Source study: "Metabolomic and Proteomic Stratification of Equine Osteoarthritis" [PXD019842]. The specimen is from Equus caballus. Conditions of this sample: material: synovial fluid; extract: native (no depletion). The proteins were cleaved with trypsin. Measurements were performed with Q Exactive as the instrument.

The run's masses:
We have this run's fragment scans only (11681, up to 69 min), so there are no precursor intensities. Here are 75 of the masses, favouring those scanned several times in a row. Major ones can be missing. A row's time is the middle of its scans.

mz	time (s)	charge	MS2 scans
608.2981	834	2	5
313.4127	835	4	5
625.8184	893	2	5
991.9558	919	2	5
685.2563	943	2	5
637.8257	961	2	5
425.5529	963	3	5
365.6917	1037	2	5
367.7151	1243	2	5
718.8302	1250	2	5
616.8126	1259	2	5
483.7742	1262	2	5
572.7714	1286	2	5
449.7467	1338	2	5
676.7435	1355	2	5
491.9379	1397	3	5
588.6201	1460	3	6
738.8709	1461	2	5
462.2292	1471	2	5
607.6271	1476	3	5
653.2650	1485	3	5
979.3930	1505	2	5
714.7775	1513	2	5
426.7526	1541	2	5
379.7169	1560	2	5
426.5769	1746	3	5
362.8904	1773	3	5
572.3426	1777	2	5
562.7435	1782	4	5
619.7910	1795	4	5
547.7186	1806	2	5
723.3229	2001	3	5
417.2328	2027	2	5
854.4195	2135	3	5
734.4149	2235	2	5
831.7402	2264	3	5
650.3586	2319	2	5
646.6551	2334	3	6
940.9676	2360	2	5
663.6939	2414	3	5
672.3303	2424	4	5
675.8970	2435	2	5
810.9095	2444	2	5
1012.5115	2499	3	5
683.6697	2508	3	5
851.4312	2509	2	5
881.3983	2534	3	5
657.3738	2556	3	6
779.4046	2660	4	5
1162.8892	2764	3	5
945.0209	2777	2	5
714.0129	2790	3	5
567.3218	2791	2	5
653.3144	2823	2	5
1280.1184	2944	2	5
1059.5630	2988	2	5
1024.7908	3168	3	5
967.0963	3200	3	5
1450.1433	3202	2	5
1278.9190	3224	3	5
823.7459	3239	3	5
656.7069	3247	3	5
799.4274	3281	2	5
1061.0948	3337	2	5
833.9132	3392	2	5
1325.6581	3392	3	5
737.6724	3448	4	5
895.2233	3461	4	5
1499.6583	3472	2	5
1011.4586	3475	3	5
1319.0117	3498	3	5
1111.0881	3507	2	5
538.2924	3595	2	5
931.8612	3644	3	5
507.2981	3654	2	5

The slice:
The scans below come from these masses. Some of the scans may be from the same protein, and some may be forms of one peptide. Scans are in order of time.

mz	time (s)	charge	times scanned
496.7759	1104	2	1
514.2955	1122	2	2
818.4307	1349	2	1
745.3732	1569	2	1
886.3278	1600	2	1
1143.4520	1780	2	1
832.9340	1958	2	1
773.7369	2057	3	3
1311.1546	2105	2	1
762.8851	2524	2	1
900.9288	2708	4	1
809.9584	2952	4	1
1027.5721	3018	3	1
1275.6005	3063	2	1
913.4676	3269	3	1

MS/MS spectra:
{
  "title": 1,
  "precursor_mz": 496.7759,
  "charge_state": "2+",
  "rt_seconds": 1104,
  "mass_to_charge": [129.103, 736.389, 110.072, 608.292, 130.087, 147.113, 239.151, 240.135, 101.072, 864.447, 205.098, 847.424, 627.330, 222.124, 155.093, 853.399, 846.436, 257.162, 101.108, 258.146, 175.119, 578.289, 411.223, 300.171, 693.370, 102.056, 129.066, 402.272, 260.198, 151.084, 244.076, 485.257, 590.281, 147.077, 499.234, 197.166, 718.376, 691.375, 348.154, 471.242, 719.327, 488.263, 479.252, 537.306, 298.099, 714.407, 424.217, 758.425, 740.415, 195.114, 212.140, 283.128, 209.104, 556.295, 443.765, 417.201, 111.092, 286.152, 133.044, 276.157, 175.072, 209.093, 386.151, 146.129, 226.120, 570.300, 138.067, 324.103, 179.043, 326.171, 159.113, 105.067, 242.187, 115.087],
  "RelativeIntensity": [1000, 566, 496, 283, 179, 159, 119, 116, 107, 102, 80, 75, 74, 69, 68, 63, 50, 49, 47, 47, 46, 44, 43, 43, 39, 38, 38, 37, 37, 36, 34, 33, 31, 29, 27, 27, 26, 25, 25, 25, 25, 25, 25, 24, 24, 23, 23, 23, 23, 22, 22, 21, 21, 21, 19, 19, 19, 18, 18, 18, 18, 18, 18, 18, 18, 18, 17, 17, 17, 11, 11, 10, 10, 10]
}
Putative peptide: KQPVEIEK, carrying a sodium ion in place of a proton (+21.982 Da) at an undetermined site
Conf.: 0.85
Other possibilities: another sequence or form (0.15)
Source protein: Haptoglobin (LOC100067869, F6XWM5)
Assigned peaks: 147.11 (y1), 411.22 (y3), 736.39 (y6), 864.45 (y7), 257.16 (b2), 846.44 (b7), 129.10 (y1-H2O), 130.09 (y1-NH3), 718.38 (y6-H2O), 847.42 (y7-NH3), 424.22 (y7-NH3++), 239.15 (b2-H2O), 240.14 (b2-NH3), 101.11 (a1), 488.26 (p-NH3++), 326.17 (internal PVE), 590.28 (internal PVEIE[+21.9819]), 101.07 (immonium Q), 102.06 (immonium E)

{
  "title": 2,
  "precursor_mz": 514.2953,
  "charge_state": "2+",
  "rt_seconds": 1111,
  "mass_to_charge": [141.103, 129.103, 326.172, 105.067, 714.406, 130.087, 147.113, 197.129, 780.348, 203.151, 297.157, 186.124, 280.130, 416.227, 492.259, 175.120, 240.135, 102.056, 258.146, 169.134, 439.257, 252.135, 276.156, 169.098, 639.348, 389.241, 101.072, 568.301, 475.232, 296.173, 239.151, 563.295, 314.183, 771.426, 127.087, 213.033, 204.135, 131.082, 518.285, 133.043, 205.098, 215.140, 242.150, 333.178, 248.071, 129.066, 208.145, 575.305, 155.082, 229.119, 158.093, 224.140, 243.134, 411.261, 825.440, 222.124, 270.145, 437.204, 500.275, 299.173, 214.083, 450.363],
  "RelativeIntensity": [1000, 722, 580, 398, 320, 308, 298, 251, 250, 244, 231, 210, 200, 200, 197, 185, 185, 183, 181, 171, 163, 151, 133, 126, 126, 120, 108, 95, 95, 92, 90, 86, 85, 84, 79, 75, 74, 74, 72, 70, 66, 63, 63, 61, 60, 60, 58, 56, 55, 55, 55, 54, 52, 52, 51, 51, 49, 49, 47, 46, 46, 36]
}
Putative peptide: [+57.0215]-KQPVEIEK
Conf.: 0.65
Other possibilities: K[+57.0215]QPVEIEK (0.25)
Source protein: Haptoglobin (LOC100067869, F6XWM5)
Assigned peaks, assuming the first: 147.11 (y1), 276.16 (y2), 389.24 (y3), 518.29 (y4), 714.41 (y6), 186.12 (b1), 314.18 (b2), 639.35 (b5), 129.10 (y1-H2O), 130.09 (y1-NH3), 258.15 (y2-H2O), 500.28 (y4-H2O), 825.44 (y7-NH3), 296.17 (b2-H2O), 297.16 (b2-NH3), 326.17 (internal PVE), 439.26 (internal PVEI), 568.30 (internal PVEIE), 101.07 (immonium Q), 102.06 (immonium E)

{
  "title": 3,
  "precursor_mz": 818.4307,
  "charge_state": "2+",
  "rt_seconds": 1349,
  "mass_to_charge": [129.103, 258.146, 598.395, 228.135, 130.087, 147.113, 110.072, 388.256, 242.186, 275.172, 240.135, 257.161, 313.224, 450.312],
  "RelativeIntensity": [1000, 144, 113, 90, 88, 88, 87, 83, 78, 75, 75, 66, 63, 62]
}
Putative peptide: KTGGSPITGYHIEFK picked at isotope +1
Conf.: 0.60
Other possibilities: KLSSSMQTSARPSQK (0.15); another sequence or form (0.25)
Source protein: Titin (TTN, A0A5F5PKC5), if the peptide is right
Assigned peaks, assuming the first: 147.11 (y1), 129.10 (y1-H2O), 130.09 (y1-NH3), 110.07 (immonium H)

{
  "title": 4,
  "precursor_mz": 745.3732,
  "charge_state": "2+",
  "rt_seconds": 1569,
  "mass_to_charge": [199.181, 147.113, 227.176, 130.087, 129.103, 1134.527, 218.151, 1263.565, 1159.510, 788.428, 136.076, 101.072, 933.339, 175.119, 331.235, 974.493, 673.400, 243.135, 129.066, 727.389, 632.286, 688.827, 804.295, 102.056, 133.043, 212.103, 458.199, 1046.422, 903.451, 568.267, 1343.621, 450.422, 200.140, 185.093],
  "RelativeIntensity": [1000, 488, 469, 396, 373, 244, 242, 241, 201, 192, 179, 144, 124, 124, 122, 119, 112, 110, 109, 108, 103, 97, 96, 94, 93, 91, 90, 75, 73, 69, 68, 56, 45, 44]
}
Putative peptide: LLEC[+57.0215]ADDRADLAK
Conf.: 0.99
Other possibilities: none
Source protein: Albumin (ALB, P35747)
Assigned peaks: 147.11 (y1), 218.15 (y2), 331.24 (y3), 673.40 (y6), 788.43 (y7), 903.45 (y8), 974.49 (y9), 1134.53 (y10), 1263.57 (y11), 632.29 (y11++), 688.83 (y12++), 227.18 (b2), 1159.51 (b10), 1343.62 (b12), 129.10 (y1-H2O), 130.09 (y1-NH3), 200.14 (y2-H2O), 199.18 (a2), 243.14 (internal LE), 458.20 (internal ADDR), 102.06 (immonium E), 133.04 (immonium C(cam))

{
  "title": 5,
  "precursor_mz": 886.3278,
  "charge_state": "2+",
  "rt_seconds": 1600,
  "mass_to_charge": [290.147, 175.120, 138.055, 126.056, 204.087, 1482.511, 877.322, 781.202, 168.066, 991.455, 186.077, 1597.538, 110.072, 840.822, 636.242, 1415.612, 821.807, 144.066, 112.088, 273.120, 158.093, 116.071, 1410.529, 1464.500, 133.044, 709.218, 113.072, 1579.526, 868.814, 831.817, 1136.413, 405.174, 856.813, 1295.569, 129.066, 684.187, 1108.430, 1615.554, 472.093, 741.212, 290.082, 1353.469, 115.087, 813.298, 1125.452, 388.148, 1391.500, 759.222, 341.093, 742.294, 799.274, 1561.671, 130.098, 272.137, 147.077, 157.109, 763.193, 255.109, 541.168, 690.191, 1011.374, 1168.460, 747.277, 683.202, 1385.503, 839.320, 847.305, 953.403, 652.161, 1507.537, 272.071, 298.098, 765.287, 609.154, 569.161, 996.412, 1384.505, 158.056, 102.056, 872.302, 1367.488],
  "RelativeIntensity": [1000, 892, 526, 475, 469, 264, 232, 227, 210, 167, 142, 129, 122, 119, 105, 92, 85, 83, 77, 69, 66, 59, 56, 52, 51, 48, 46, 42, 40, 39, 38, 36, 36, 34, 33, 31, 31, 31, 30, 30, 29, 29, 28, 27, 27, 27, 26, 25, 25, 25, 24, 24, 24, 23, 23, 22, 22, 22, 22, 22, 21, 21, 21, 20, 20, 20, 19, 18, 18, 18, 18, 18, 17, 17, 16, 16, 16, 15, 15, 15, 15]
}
Putative peptide: EC[+57.0215]C[+57.0215]HGDLLEC[+57.0215]ADDR + a sodium ion in place of a proton (+21.982 Da) (site open)
Conf.: 0.90
Other possibilities: none
Source protein: Albumin (ALB, P35747)
Assigned peaks: 175.12 (y1), 290.15 (y2), 405.17 (y3), 636.24 (y5), 765.29 (y6), 991.46 (y8), 472.09 (b3), 609.15 (b4), 781.20 (b6), 1136.41 (b9), 1367.49 (b11), 1482.51 (b12), 1597.54 (b13), 799.27 (b13++), 157.11 (y1-H2O), 158.09 (y1-NH3), 272.14 (y2-H2O), 273.12 (y2-NH3), 388.15 (y3-NH3), 747.28 (y6-H2O), 763.19 (b6-H2O), 1464.50 (b12-H2O), 1579.53 (b13-H2O), 877.32 (p-H2O++), 272.07 (internal EC[+57.0215]-H2O), 290.08 (internal EC[+57.0215]), 298.10 (internal C[+57.0215]H), 102.06 (immonium E), 110.07 (immonium H), 112.09 (immonium R-NH3), 133.04 (immonium C(cam))

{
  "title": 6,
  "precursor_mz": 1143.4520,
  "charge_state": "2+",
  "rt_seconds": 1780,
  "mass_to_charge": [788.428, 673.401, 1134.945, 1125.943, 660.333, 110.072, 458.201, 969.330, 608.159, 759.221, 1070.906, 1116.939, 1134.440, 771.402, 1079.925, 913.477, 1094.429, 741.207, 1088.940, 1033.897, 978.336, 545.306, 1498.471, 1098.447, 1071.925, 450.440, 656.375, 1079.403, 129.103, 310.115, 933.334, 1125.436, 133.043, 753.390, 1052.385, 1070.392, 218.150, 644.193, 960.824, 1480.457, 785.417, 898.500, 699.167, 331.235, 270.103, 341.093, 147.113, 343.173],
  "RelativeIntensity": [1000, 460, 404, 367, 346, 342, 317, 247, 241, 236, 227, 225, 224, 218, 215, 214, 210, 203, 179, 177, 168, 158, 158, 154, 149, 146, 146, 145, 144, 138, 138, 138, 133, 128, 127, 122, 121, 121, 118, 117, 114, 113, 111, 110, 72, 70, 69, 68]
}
Putative peptide: EC[+57.0215]C[+57.0215]HGDLLEC[+57.0215]ADDRADLAK + a calcium ion in place of two protons (+37.947 Da) (site open)
Conf.: 0.40
Other possibilities: another sequence or form (0.60)
Source protein: Albumin (ALB, P35747), if the peptide is right
Assigned peaks: 147.11 (y1), 218.15 (y2), 331.24 (y3), 673.40 (y6), 788.43 (y7), 644.19 (b5), 759.22 (b6), 1498.47 (b12), 978.34 (b16++), 1070.39 (b18++), 129.10 (y1-H2O), 656.38 (y6-NH3), 771.40 (y7-NH3), 741.21 (b6-H2O), 1480.46 (b12-H2O), 969.33 (b16-H2O++), 1134.44 (p-H2O++), 1134.95 (p-NH3++), 310.12 (internal HGD), 343.17 (internal DRA), 458.20 (internal ADDR), 110.07 (immonium H), 133.04 (immonium C(cam))

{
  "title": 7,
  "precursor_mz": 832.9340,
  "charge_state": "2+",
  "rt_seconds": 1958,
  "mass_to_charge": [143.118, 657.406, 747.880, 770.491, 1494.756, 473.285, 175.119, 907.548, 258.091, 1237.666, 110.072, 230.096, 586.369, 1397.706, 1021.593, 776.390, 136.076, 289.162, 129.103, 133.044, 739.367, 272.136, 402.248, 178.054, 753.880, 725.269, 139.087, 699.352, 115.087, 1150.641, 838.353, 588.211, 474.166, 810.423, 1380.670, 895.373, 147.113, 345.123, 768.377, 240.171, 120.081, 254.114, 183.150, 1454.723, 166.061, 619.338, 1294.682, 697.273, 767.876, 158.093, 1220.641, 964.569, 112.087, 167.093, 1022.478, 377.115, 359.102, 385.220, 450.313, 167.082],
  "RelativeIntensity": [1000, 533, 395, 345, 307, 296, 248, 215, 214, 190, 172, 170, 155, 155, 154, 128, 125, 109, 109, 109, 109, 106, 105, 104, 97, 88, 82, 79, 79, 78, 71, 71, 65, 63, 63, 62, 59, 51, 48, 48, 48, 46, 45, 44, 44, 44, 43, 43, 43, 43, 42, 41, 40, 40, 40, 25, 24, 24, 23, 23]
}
Putative peptide: unassigned

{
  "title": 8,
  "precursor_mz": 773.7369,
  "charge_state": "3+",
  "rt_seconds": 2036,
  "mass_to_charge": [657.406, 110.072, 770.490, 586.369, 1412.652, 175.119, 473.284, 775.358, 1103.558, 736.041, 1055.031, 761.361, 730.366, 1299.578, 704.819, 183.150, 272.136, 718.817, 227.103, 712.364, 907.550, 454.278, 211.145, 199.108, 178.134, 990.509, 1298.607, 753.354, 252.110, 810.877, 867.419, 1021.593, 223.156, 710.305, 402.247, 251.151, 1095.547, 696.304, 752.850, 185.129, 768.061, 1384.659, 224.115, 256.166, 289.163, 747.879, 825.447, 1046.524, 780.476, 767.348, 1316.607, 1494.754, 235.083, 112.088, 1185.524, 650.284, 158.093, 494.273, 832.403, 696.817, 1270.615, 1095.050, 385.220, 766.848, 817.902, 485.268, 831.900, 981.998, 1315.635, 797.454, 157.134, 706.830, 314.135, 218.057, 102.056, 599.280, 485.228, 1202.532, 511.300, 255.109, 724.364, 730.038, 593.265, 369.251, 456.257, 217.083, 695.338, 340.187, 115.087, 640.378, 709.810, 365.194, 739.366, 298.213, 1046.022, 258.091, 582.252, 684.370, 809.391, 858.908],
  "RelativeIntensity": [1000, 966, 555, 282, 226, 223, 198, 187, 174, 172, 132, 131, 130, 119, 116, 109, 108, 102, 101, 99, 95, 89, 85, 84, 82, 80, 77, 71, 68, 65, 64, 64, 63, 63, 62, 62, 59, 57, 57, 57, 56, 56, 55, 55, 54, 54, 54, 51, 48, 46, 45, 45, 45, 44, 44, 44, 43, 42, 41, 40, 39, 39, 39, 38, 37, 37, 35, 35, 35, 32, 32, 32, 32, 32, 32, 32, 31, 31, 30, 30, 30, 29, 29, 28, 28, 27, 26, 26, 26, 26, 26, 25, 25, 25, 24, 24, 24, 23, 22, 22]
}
Putative peptide: LPESERLPC[+57.0215]SENHLALALNR
Conf.: 0.99
Other possibilities: none
Source protein: Albumin (ALB, P35747)
Assigned peaks: 175.12 (y1), 289.16 (y2), 402.25 (y3), 473.28 (y4), 586.37 (y5), 657.41 (y6), 770.49 (y7), 907.55 (y8), 454.28 (y8++), 1021.59 (y9), 511.30 (y9++), 1494.75 (y13), 747.88 (y13++), 990.51 (y17++), 1055.03 (y18++), 1103.56 (y19++), 736.04 (y19+++), 211.15 (b2), 340.19 (b3), 712.36 (b6), 825.45 (b7), 1298.61 (b11), 1412.65 (b12), 706.83 (b12++), 775.36 (b13++), 831.90 (b14++), 867.42 (b15++), 158.09 (y1-NH3), 272.14 (y2-NH3), 385.22 (y3-NH3), 456.26 (y4-NH3), 640.38 (y6-NH3), 739.37 (y13-NH3++), 982.00 (y17-NH3++), 1046.02 (y18-H2O++), 1046.52 (y18-NH3++), 1095.05 (y19-NH3++), 695.34 (b6-NH3), 766.85 (b13-NH3++), 858.91 (b15-NH3++), 183.15 (a2), 684.37 (a6), 797.45 (a7), 1270.62 (a11), 1384.66 (a12), 768.06 (p-NH3+++), 157.13 (internal LA-CO), 185.13 (internal LA), 199.11 (internal PE-CO), 217.08 (internal ES), 223.16 (internal HL-CO), 224.12 (internal NH-CO), 227.10 (internal PE), 251.15 (internal HL), 252.11 (internal NH), 256.17 (internal ALA), 258.09 (internal PC[+57.0215]), 298.21 (internal LAL), 314.14 (internal PES), 365.19 (internal NHL), 369.25 (internal LALA), 599.28 (internal PESER), 102.06 (immonium E), 110.07 (immonium H), 112.09 (immonium R-NH3), 767.35 (b13-NH3++ isotope), 832.40 (b14++ isotope), 1095.55 (y19-NH3++ isotope)

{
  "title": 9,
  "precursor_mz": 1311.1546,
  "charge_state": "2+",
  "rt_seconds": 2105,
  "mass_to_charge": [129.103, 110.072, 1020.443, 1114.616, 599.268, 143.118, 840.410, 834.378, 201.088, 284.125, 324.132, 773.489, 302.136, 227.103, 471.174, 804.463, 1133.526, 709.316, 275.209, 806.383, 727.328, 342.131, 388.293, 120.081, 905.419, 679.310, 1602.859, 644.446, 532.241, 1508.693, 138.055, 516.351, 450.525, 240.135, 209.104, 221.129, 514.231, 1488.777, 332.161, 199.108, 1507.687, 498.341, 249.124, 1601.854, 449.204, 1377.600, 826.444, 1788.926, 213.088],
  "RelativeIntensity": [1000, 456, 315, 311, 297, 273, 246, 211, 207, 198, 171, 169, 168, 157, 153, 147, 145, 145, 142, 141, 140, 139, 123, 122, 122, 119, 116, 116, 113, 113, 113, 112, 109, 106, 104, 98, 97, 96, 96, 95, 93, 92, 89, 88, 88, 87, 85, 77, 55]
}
Putative peptide: AETFTFHADIC[+57.0215]TLPEDEKQIKK
Conf.: 0.99
Other possibilities: none
Source protein: Albumin (ALB, P35747)
Assigned peaks: 275.21 (y2), 388.29 (y3), 516.35 (y4), 644.45 (y5), 773.49 (y6), 1114.62 (y9), 1488.78 (y12), 1601.85 (y13), 201.09 (b2), 302.14 (b3), 449.20 (b4), 834.38 (b7), 905.42 (b8), 1020.44 (b9), 1133.53 (b10), 1507.69 (b13), 129.10 (y1-H2O), 498.34 (y4-H2O), 284.13 (b3-H2O), 532.24 (b5-H2O), 679.31 (b6-H2O), 806.38 (a7), 199.11 (internal PE-CO), 209.10 (internal HA), 221.13 (internal TF-CO), 227.10 (internal PE), 249.12 (internal TF), 324.13 (internal HAD), 342.13 (internal PED), 471.17 (internal PEDE), 599.27 (internal PEDEK), 727.33 (internal PEDEKQ), 110.07 (immonium H), 120.08 (immonium F), 1508.69 (b13 isotope), 1602.86 (y13 isotope)

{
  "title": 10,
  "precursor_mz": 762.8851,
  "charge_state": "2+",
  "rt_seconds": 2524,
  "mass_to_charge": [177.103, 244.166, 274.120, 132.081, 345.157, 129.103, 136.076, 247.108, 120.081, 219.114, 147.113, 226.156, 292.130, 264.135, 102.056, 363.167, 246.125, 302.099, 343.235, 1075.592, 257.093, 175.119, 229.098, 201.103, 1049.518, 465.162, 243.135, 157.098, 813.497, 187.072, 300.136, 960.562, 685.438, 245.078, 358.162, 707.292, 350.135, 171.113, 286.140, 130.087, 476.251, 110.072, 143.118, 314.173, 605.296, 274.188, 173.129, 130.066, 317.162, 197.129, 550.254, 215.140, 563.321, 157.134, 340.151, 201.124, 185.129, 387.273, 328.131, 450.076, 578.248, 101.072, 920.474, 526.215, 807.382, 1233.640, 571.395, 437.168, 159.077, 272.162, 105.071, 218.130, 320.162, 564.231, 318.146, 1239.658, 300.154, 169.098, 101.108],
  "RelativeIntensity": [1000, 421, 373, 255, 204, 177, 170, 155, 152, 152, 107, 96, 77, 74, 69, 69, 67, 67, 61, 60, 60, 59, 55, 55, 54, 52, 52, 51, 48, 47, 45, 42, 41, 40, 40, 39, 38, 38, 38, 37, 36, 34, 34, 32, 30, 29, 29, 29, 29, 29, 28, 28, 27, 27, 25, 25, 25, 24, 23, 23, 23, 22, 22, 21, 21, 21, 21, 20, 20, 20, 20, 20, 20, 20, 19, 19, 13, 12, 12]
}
Putative peptide: no reliable match

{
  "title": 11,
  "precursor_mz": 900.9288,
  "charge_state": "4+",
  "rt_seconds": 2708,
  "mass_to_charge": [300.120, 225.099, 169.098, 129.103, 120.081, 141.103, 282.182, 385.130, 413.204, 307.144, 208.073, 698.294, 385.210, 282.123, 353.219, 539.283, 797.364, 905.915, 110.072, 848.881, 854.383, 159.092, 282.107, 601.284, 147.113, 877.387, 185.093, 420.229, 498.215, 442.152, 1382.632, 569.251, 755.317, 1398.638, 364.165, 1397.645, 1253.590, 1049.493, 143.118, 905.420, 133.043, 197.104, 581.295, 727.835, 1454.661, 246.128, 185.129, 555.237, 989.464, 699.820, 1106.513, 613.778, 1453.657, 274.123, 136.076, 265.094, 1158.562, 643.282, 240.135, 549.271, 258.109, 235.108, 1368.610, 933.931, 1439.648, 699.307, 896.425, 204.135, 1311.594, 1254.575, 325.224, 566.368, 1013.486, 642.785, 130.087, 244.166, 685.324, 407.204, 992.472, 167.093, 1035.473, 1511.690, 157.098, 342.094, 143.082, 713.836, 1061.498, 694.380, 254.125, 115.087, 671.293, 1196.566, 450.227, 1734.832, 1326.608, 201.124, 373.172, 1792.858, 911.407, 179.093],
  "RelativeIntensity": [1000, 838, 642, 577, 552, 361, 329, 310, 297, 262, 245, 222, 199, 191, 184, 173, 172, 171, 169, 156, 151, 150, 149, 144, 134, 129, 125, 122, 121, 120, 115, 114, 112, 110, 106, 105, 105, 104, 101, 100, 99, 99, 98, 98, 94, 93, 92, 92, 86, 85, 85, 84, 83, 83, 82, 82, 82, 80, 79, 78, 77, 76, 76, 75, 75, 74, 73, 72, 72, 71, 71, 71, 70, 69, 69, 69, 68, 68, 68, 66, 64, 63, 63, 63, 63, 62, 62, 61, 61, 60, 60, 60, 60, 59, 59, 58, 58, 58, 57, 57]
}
Putative peptide: SHC[+57.0215]IAEVKEDDLPSDLPALAADFAEDK[+114.0317]EIC[+57.0215]K
Conf.: 0.85
Other possibilities: another sequence or form (0.15)
Source protein: Albumin (ALB, P35747)
Assigned peaks: 147.11 (y1), 307.14 (y2), 420.23 (y3), 549.27 (y4), 1035.47 (y7), 1106.51 (y8), 1368.61 (y10), 1439.65 (y11), 896.43 (y15++), 225.10 (b2), 385.13 (b3), 498.22 (b4), 569.25 (b5), 698.29 (b6), 797.36 (b7), 642.79 (b11++), 1397.65 (b12), 848.88 (b15++), 905.42 (b16++), 989.46 (b18++), 129.10 (y1-H2O), 130.09 (y1-NH3), 197.10 (a2), 258.11 (internal AAD), 282.11 (internal PSD-H2O), 282.18 (internal LPA), 300.12 (internal PSD), 353.22 (internal PALA), 373.17 (internal KED), 413.20 (internal DLPS), 539.28 (internal PALAAD), 581.30 (internal PSDLPA), 110.07 (immonium H), 120.08 (immonium F), 133.04 (immonium C(cam)), 643.28 (b11++ isotope), 905.92 (b16++ isotope), 1398.64 (b12 isotope)

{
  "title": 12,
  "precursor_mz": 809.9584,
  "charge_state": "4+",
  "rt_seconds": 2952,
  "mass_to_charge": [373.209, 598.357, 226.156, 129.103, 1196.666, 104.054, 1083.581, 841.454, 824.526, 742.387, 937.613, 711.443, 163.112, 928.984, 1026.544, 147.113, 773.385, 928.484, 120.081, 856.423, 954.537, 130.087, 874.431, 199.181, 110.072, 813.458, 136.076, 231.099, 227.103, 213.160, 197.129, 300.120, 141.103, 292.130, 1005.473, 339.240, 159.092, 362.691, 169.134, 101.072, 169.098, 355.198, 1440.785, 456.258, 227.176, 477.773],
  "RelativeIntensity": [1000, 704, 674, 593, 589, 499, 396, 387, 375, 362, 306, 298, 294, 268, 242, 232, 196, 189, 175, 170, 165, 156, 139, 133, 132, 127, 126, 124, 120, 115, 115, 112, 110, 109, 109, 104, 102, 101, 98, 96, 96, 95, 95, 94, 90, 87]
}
Putative peptide: RVAEGTQVIELPFKGDDITMVLILPKPEK
Conf.: 0.99
Other possibilities: none
Source protein: Antithrombin-III (SERPINC1, A0A9L0S3J2)
Assigned peaks: 147.11 (y1), 373.21 (y3), 598.36 (y5), 711.44 (y6), 824.53 (y7), 937.61 (y8), 456.26 (b4), 742.39 (b7), 841.45 (b8), 954.54 (b9), 477.77 (b9++), 1083.58 (b10), 1196.67 (b11), 1440.79 (b13), 813.46 (b15++), 928.48 (b17++), 129.10 (y1-H2O), 130.09 (y1-NH3), 355.20 (y3-H2O), 362.69 (b7-H2O++), 1026.54 (b19-H2O++), 199.18 (internal LI-CO), 213.16 (internal VI), 226.16 (internal PK), 227.10 (internal PE), 227.18 (internal LI), 339.24 (internal LPK), 101.07 (immonium Q), 104.05 (immonium M), 120.08 (immonium F), 928.98 (b17++ isotope)

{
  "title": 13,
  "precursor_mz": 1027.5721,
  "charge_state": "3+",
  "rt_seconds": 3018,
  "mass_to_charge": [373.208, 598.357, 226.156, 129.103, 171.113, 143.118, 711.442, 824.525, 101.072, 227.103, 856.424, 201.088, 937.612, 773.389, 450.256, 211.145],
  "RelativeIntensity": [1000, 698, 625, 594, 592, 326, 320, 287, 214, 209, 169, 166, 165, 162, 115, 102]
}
Compared with scan 12, this peptide measures about 156.11 Da lighter. Recurring here: that scan's y3, y5, y6, y7 and y8.
Putative peptide: VAEGTQVIELPFKGDDITMVLILPKPEK
Conf.: 0.60
Other possibilities: another sequence or form (0.40)
Source protein: Antithrombin-III (SERPINC1, A0A9L0S3J2), if the peptide is right
Assigned peaks: 373.21 (y3), 598.36 (y5), 711.44 (y6), 824.53 (y7), 937.61 (y8), 171.11 (b2), 129.10 (y1-H2O), 143.12 (a2), 201.09 (internal AE), 211.15 (internal LP), 226.16 (internal PK), 227.10 (internal PE), 101.07 (immonium Q)

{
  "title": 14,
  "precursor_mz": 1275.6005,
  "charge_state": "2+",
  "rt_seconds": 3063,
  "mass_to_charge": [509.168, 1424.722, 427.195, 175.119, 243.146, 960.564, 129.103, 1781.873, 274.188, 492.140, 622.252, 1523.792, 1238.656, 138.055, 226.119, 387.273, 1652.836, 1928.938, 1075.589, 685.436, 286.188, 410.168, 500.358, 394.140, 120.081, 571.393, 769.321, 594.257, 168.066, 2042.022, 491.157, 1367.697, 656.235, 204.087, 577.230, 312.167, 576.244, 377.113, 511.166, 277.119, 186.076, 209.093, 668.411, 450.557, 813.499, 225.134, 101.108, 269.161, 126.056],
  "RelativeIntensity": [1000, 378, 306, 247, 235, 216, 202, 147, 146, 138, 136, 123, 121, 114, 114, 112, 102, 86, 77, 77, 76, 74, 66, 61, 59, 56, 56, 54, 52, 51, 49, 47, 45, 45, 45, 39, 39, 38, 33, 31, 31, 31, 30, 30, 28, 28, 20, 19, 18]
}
Putative peptide: KNC[+47.9847]DLFEEVGEYDFQNALIVR
Conf.: 0.90
Other possibilities: none
Source protein: Albumin (ALB, P35747)
Assigned peaks: 175.12 (y1), 274.19 (y2), 387.27 (y3), 500.36 (y4), 571.39 (y5), 685.44 (y6), 813.50 (y7), 960.56 (y8), 1075.59 (y9), 1238.66 (y10), 1367.70 (y11), 1424.72 (y12), 1523.79 (y13), 1652.84 (y14), 1781.87 (y15), 1928.94 (y16), 2042.02 (y17), 243.15 (b2), 394.14 (b3), 509.17 (b4), 622.25 (b5), 769.32 (b6), 668.41 (y6-NH3), 225.13 (b2-H2O), 226.12 (b2-NH3), 377.11 (b3-NH3), 491.16 (b4-H2O), 492.14 (b4-NH3), 101.11 (a1), 594.26 (a5), 277.12 (internal FE), 120.08 (immonium F)

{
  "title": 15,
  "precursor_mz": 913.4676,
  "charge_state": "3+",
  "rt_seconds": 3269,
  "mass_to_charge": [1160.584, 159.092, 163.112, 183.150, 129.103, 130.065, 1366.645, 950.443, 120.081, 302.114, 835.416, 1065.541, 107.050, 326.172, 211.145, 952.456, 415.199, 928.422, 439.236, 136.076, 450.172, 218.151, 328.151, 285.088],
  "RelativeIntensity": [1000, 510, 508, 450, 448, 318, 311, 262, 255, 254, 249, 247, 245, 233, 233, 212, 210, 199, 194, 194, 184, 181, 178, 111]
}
Putative peptide: KYFPETWIWDLVPLDSSGGSELAK
Conf.: 0.90
Other possibilities: none
Source protein: Pregnancy zone protein (LOC100061763, F6REX3)
Assigned peaks: 218.15 (y2), 835.42 (y9), 950.44 (y10), 1160.58 (y12), 439.24 (b3), 952.46 (b7), 1065.54 (b8), 1366.65 (b10), 129.10 (y1-H2O), 183.15 (internal PL-CO), 211.15 (internal PL), 302.11 (internal WD), 326.17 (internal PLD), 328.15 (internal PET), 415.20 (internal IWD), 120.08 (immonium F), 136.08 (immonium Y), 159.09 (immonium W)

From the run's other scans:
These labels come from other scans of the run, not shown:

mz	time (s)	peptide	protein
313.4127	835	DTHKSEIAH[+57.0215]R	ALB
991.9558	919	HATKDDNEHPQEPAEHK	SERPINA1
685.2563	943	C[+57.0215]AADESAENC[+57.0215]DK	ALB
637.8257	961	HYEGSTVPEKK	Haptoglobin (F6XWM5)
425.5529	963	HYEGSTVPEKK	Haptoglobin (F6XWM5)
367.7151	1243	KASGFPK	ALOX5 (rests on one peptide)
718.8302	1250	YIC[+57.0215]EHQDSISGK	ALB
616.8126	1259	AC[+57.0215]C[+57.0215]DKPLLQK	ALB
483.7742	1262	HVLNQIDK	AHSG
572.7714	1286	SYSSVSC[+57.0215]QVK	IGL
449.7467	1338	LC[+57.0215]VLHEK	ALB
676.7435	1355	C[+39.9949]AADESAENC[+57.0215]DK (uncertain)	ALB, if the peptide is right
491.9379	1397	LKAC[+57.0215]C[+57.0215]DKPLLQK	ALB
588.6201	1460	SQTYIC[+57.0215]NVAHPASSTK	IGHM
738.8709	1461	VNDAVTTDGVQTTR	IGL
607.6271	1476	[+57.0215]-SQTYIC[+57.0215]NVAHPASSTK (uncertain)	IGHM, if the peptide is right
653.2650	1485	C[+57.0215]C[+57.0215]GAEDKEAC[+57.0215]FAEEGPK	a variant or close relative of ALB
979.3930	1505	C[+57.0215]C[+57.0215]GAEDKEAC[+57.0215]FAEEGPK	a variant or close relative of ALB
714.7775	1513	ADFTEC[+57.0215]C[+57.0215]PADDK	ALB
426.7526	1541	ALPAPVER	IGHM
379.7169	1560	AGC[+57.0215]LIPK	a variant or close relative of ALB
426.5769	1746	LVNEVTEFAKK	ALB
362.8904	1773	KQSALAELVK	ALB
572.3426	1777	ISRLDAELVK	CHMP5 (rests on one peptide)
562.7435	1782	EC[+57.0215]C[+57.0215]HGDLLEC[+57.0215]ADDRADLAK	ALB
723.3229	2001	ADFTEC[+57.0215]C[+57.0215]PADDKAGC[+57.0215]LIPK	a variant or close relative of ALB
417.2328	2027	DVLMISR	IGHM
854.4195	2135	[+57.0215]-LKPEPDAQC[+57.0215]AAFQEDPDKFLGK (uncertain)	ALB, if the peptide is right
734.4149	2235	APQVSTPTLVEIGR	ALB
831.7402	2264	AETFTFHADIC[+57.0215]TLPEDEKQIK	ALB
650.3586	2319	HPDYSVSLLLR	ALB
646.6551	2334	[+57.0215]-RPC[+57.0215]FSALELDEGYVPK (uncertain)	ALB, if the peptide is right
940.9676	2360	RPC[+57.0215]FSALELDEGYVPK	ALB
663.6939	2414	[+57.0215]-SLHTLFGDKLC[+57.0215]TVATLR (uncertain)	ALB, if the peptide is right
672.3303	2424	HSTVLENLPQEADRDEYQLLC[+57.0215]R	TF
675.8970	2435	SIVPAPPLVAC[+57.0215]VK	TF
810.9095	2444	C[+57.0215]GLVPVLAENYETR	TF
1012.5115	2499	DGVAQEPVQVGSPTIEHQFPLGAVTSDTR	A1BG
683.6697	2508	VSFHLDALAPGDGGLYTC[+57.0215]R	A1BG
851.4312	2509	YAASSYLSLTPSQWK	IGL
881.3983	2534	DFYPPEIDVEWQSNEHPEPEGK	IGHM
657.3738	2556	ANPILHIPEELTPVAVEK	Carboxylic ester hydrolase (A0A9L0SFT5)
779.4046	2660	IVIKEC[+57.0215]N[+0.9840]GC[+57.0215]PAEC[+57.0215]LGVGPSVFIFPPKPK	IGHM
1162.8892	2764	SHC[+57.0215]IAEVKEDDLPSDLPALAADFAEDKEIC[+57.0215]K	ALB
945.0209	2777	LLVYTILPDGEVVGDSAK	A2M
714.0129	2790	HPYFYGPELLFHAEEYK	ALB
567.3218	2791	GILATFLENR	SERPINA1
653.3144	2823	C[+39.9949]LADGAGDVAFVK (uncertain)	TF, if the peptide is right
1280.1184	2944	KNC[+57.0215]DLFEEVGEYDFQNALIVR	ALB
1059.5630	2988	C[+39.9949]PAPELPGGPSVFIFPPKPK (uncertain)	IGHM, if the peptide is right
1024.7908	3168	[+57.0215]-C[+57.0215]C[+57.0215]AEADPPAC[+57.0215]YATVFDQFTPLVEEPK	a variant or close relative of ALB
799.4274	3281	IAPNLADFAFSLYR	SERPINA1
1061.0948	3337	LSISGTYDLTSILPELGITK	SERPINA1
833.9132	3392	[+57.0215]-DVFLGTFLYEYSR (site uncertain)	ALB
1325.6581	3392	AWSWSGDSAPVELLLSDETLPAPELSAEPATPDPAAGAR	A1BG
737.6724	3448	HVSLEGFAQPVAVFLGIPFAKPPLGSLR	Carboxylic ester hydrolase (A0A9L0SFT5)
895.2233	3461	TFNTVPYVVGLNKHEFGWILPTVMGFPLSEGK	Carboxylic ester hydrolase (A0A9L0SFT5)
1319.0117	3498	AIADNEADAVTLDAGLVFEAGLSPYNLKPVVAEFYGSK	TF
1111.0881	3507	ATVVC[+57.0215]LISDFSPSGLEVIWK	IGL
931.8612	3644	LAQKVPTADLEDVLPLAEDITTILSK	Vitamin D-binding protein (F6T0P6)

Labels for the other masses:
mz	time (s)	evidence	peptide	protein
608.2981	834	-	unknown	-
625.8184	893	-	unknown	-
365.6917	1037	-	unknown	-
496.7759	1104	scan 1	KQPVEIEK with a sodium ion in place of a proton (+21.982 Da) (unlocalised)	Haptoglobin (F6XWM5)
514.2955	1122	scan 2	[+57.0215]-KQPVEIEK (site uncertain)	Haptoglobin (F6XWM5)
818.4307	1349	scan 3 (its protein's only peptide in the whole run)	KTGGSPITGYHIEFK picked at isotope +1 (uncertain)	TTN, if the peptide is right (rests on one peptide)
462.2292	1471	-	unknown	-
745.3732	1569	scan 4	LLEC[+57.0215]ADDRADLAK	ALB
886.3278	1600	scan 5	EC[+57.0215]C[+57.0215]HGDLLEC[+57.0215]ADDR with a sodium ion in place of a proton (+21.982 Da) (unlocalised)	ALB
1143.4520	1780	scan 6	EC[+57.0215]C[+57.0215]HGDLLEC[+57.0215]ADDRADLAK with a calcium ion in place of two protons (+37.947 Da); the site is not settled (only a guess)	ALB, if the peptide is right
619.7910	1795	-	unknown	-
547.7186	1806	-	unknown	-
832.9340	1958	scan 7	unknown	-
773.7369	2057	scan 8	LPESERLPC[+57.0215]SENHLALALNR	ALB
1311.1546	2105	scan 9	AETFTFHADIC[+57.0215]TLPEDEKQIKK	ALB
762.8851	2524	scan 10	unknown	-
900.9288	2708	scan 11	SHC[+57.0215]IAEVKEDDLPSDLPALAADFAEDK[+114.0317]EIC[+57.0215]K	ALB
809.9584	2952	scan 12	RVAEGTQVIELPFKGDDITMVLILPKPEK	SERPINC1
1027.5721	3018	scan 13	VAEGTQVIELPFKGDDITMVLILPKPEK (uncertain)	SERPINC1, if the peptide is right
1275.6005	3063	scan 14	KNC[+47.9847]DLFEEVGEYDFQNALIVR	ALB
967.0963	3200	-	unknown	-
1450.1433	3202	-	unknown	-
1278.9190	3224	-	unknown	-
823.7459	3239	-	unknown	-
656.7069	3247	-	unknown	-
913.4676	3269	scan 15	KYFPETWIWDLVPLDSSGGSELAK	Pregnancy zone protein (F6REX3)
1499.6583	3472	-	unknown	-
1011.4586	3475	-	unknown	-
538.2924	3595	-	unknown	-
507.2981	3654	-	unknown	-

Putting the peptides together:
- Scans 4, 5, 8, 9, 11 and 14: 6 peptides of Albumin (ALB, P35747). These scans cover residues 267-285, 310-340, 413-433, 463-482 and 527-548 of its 607 residues. Scan 6 may belong here too.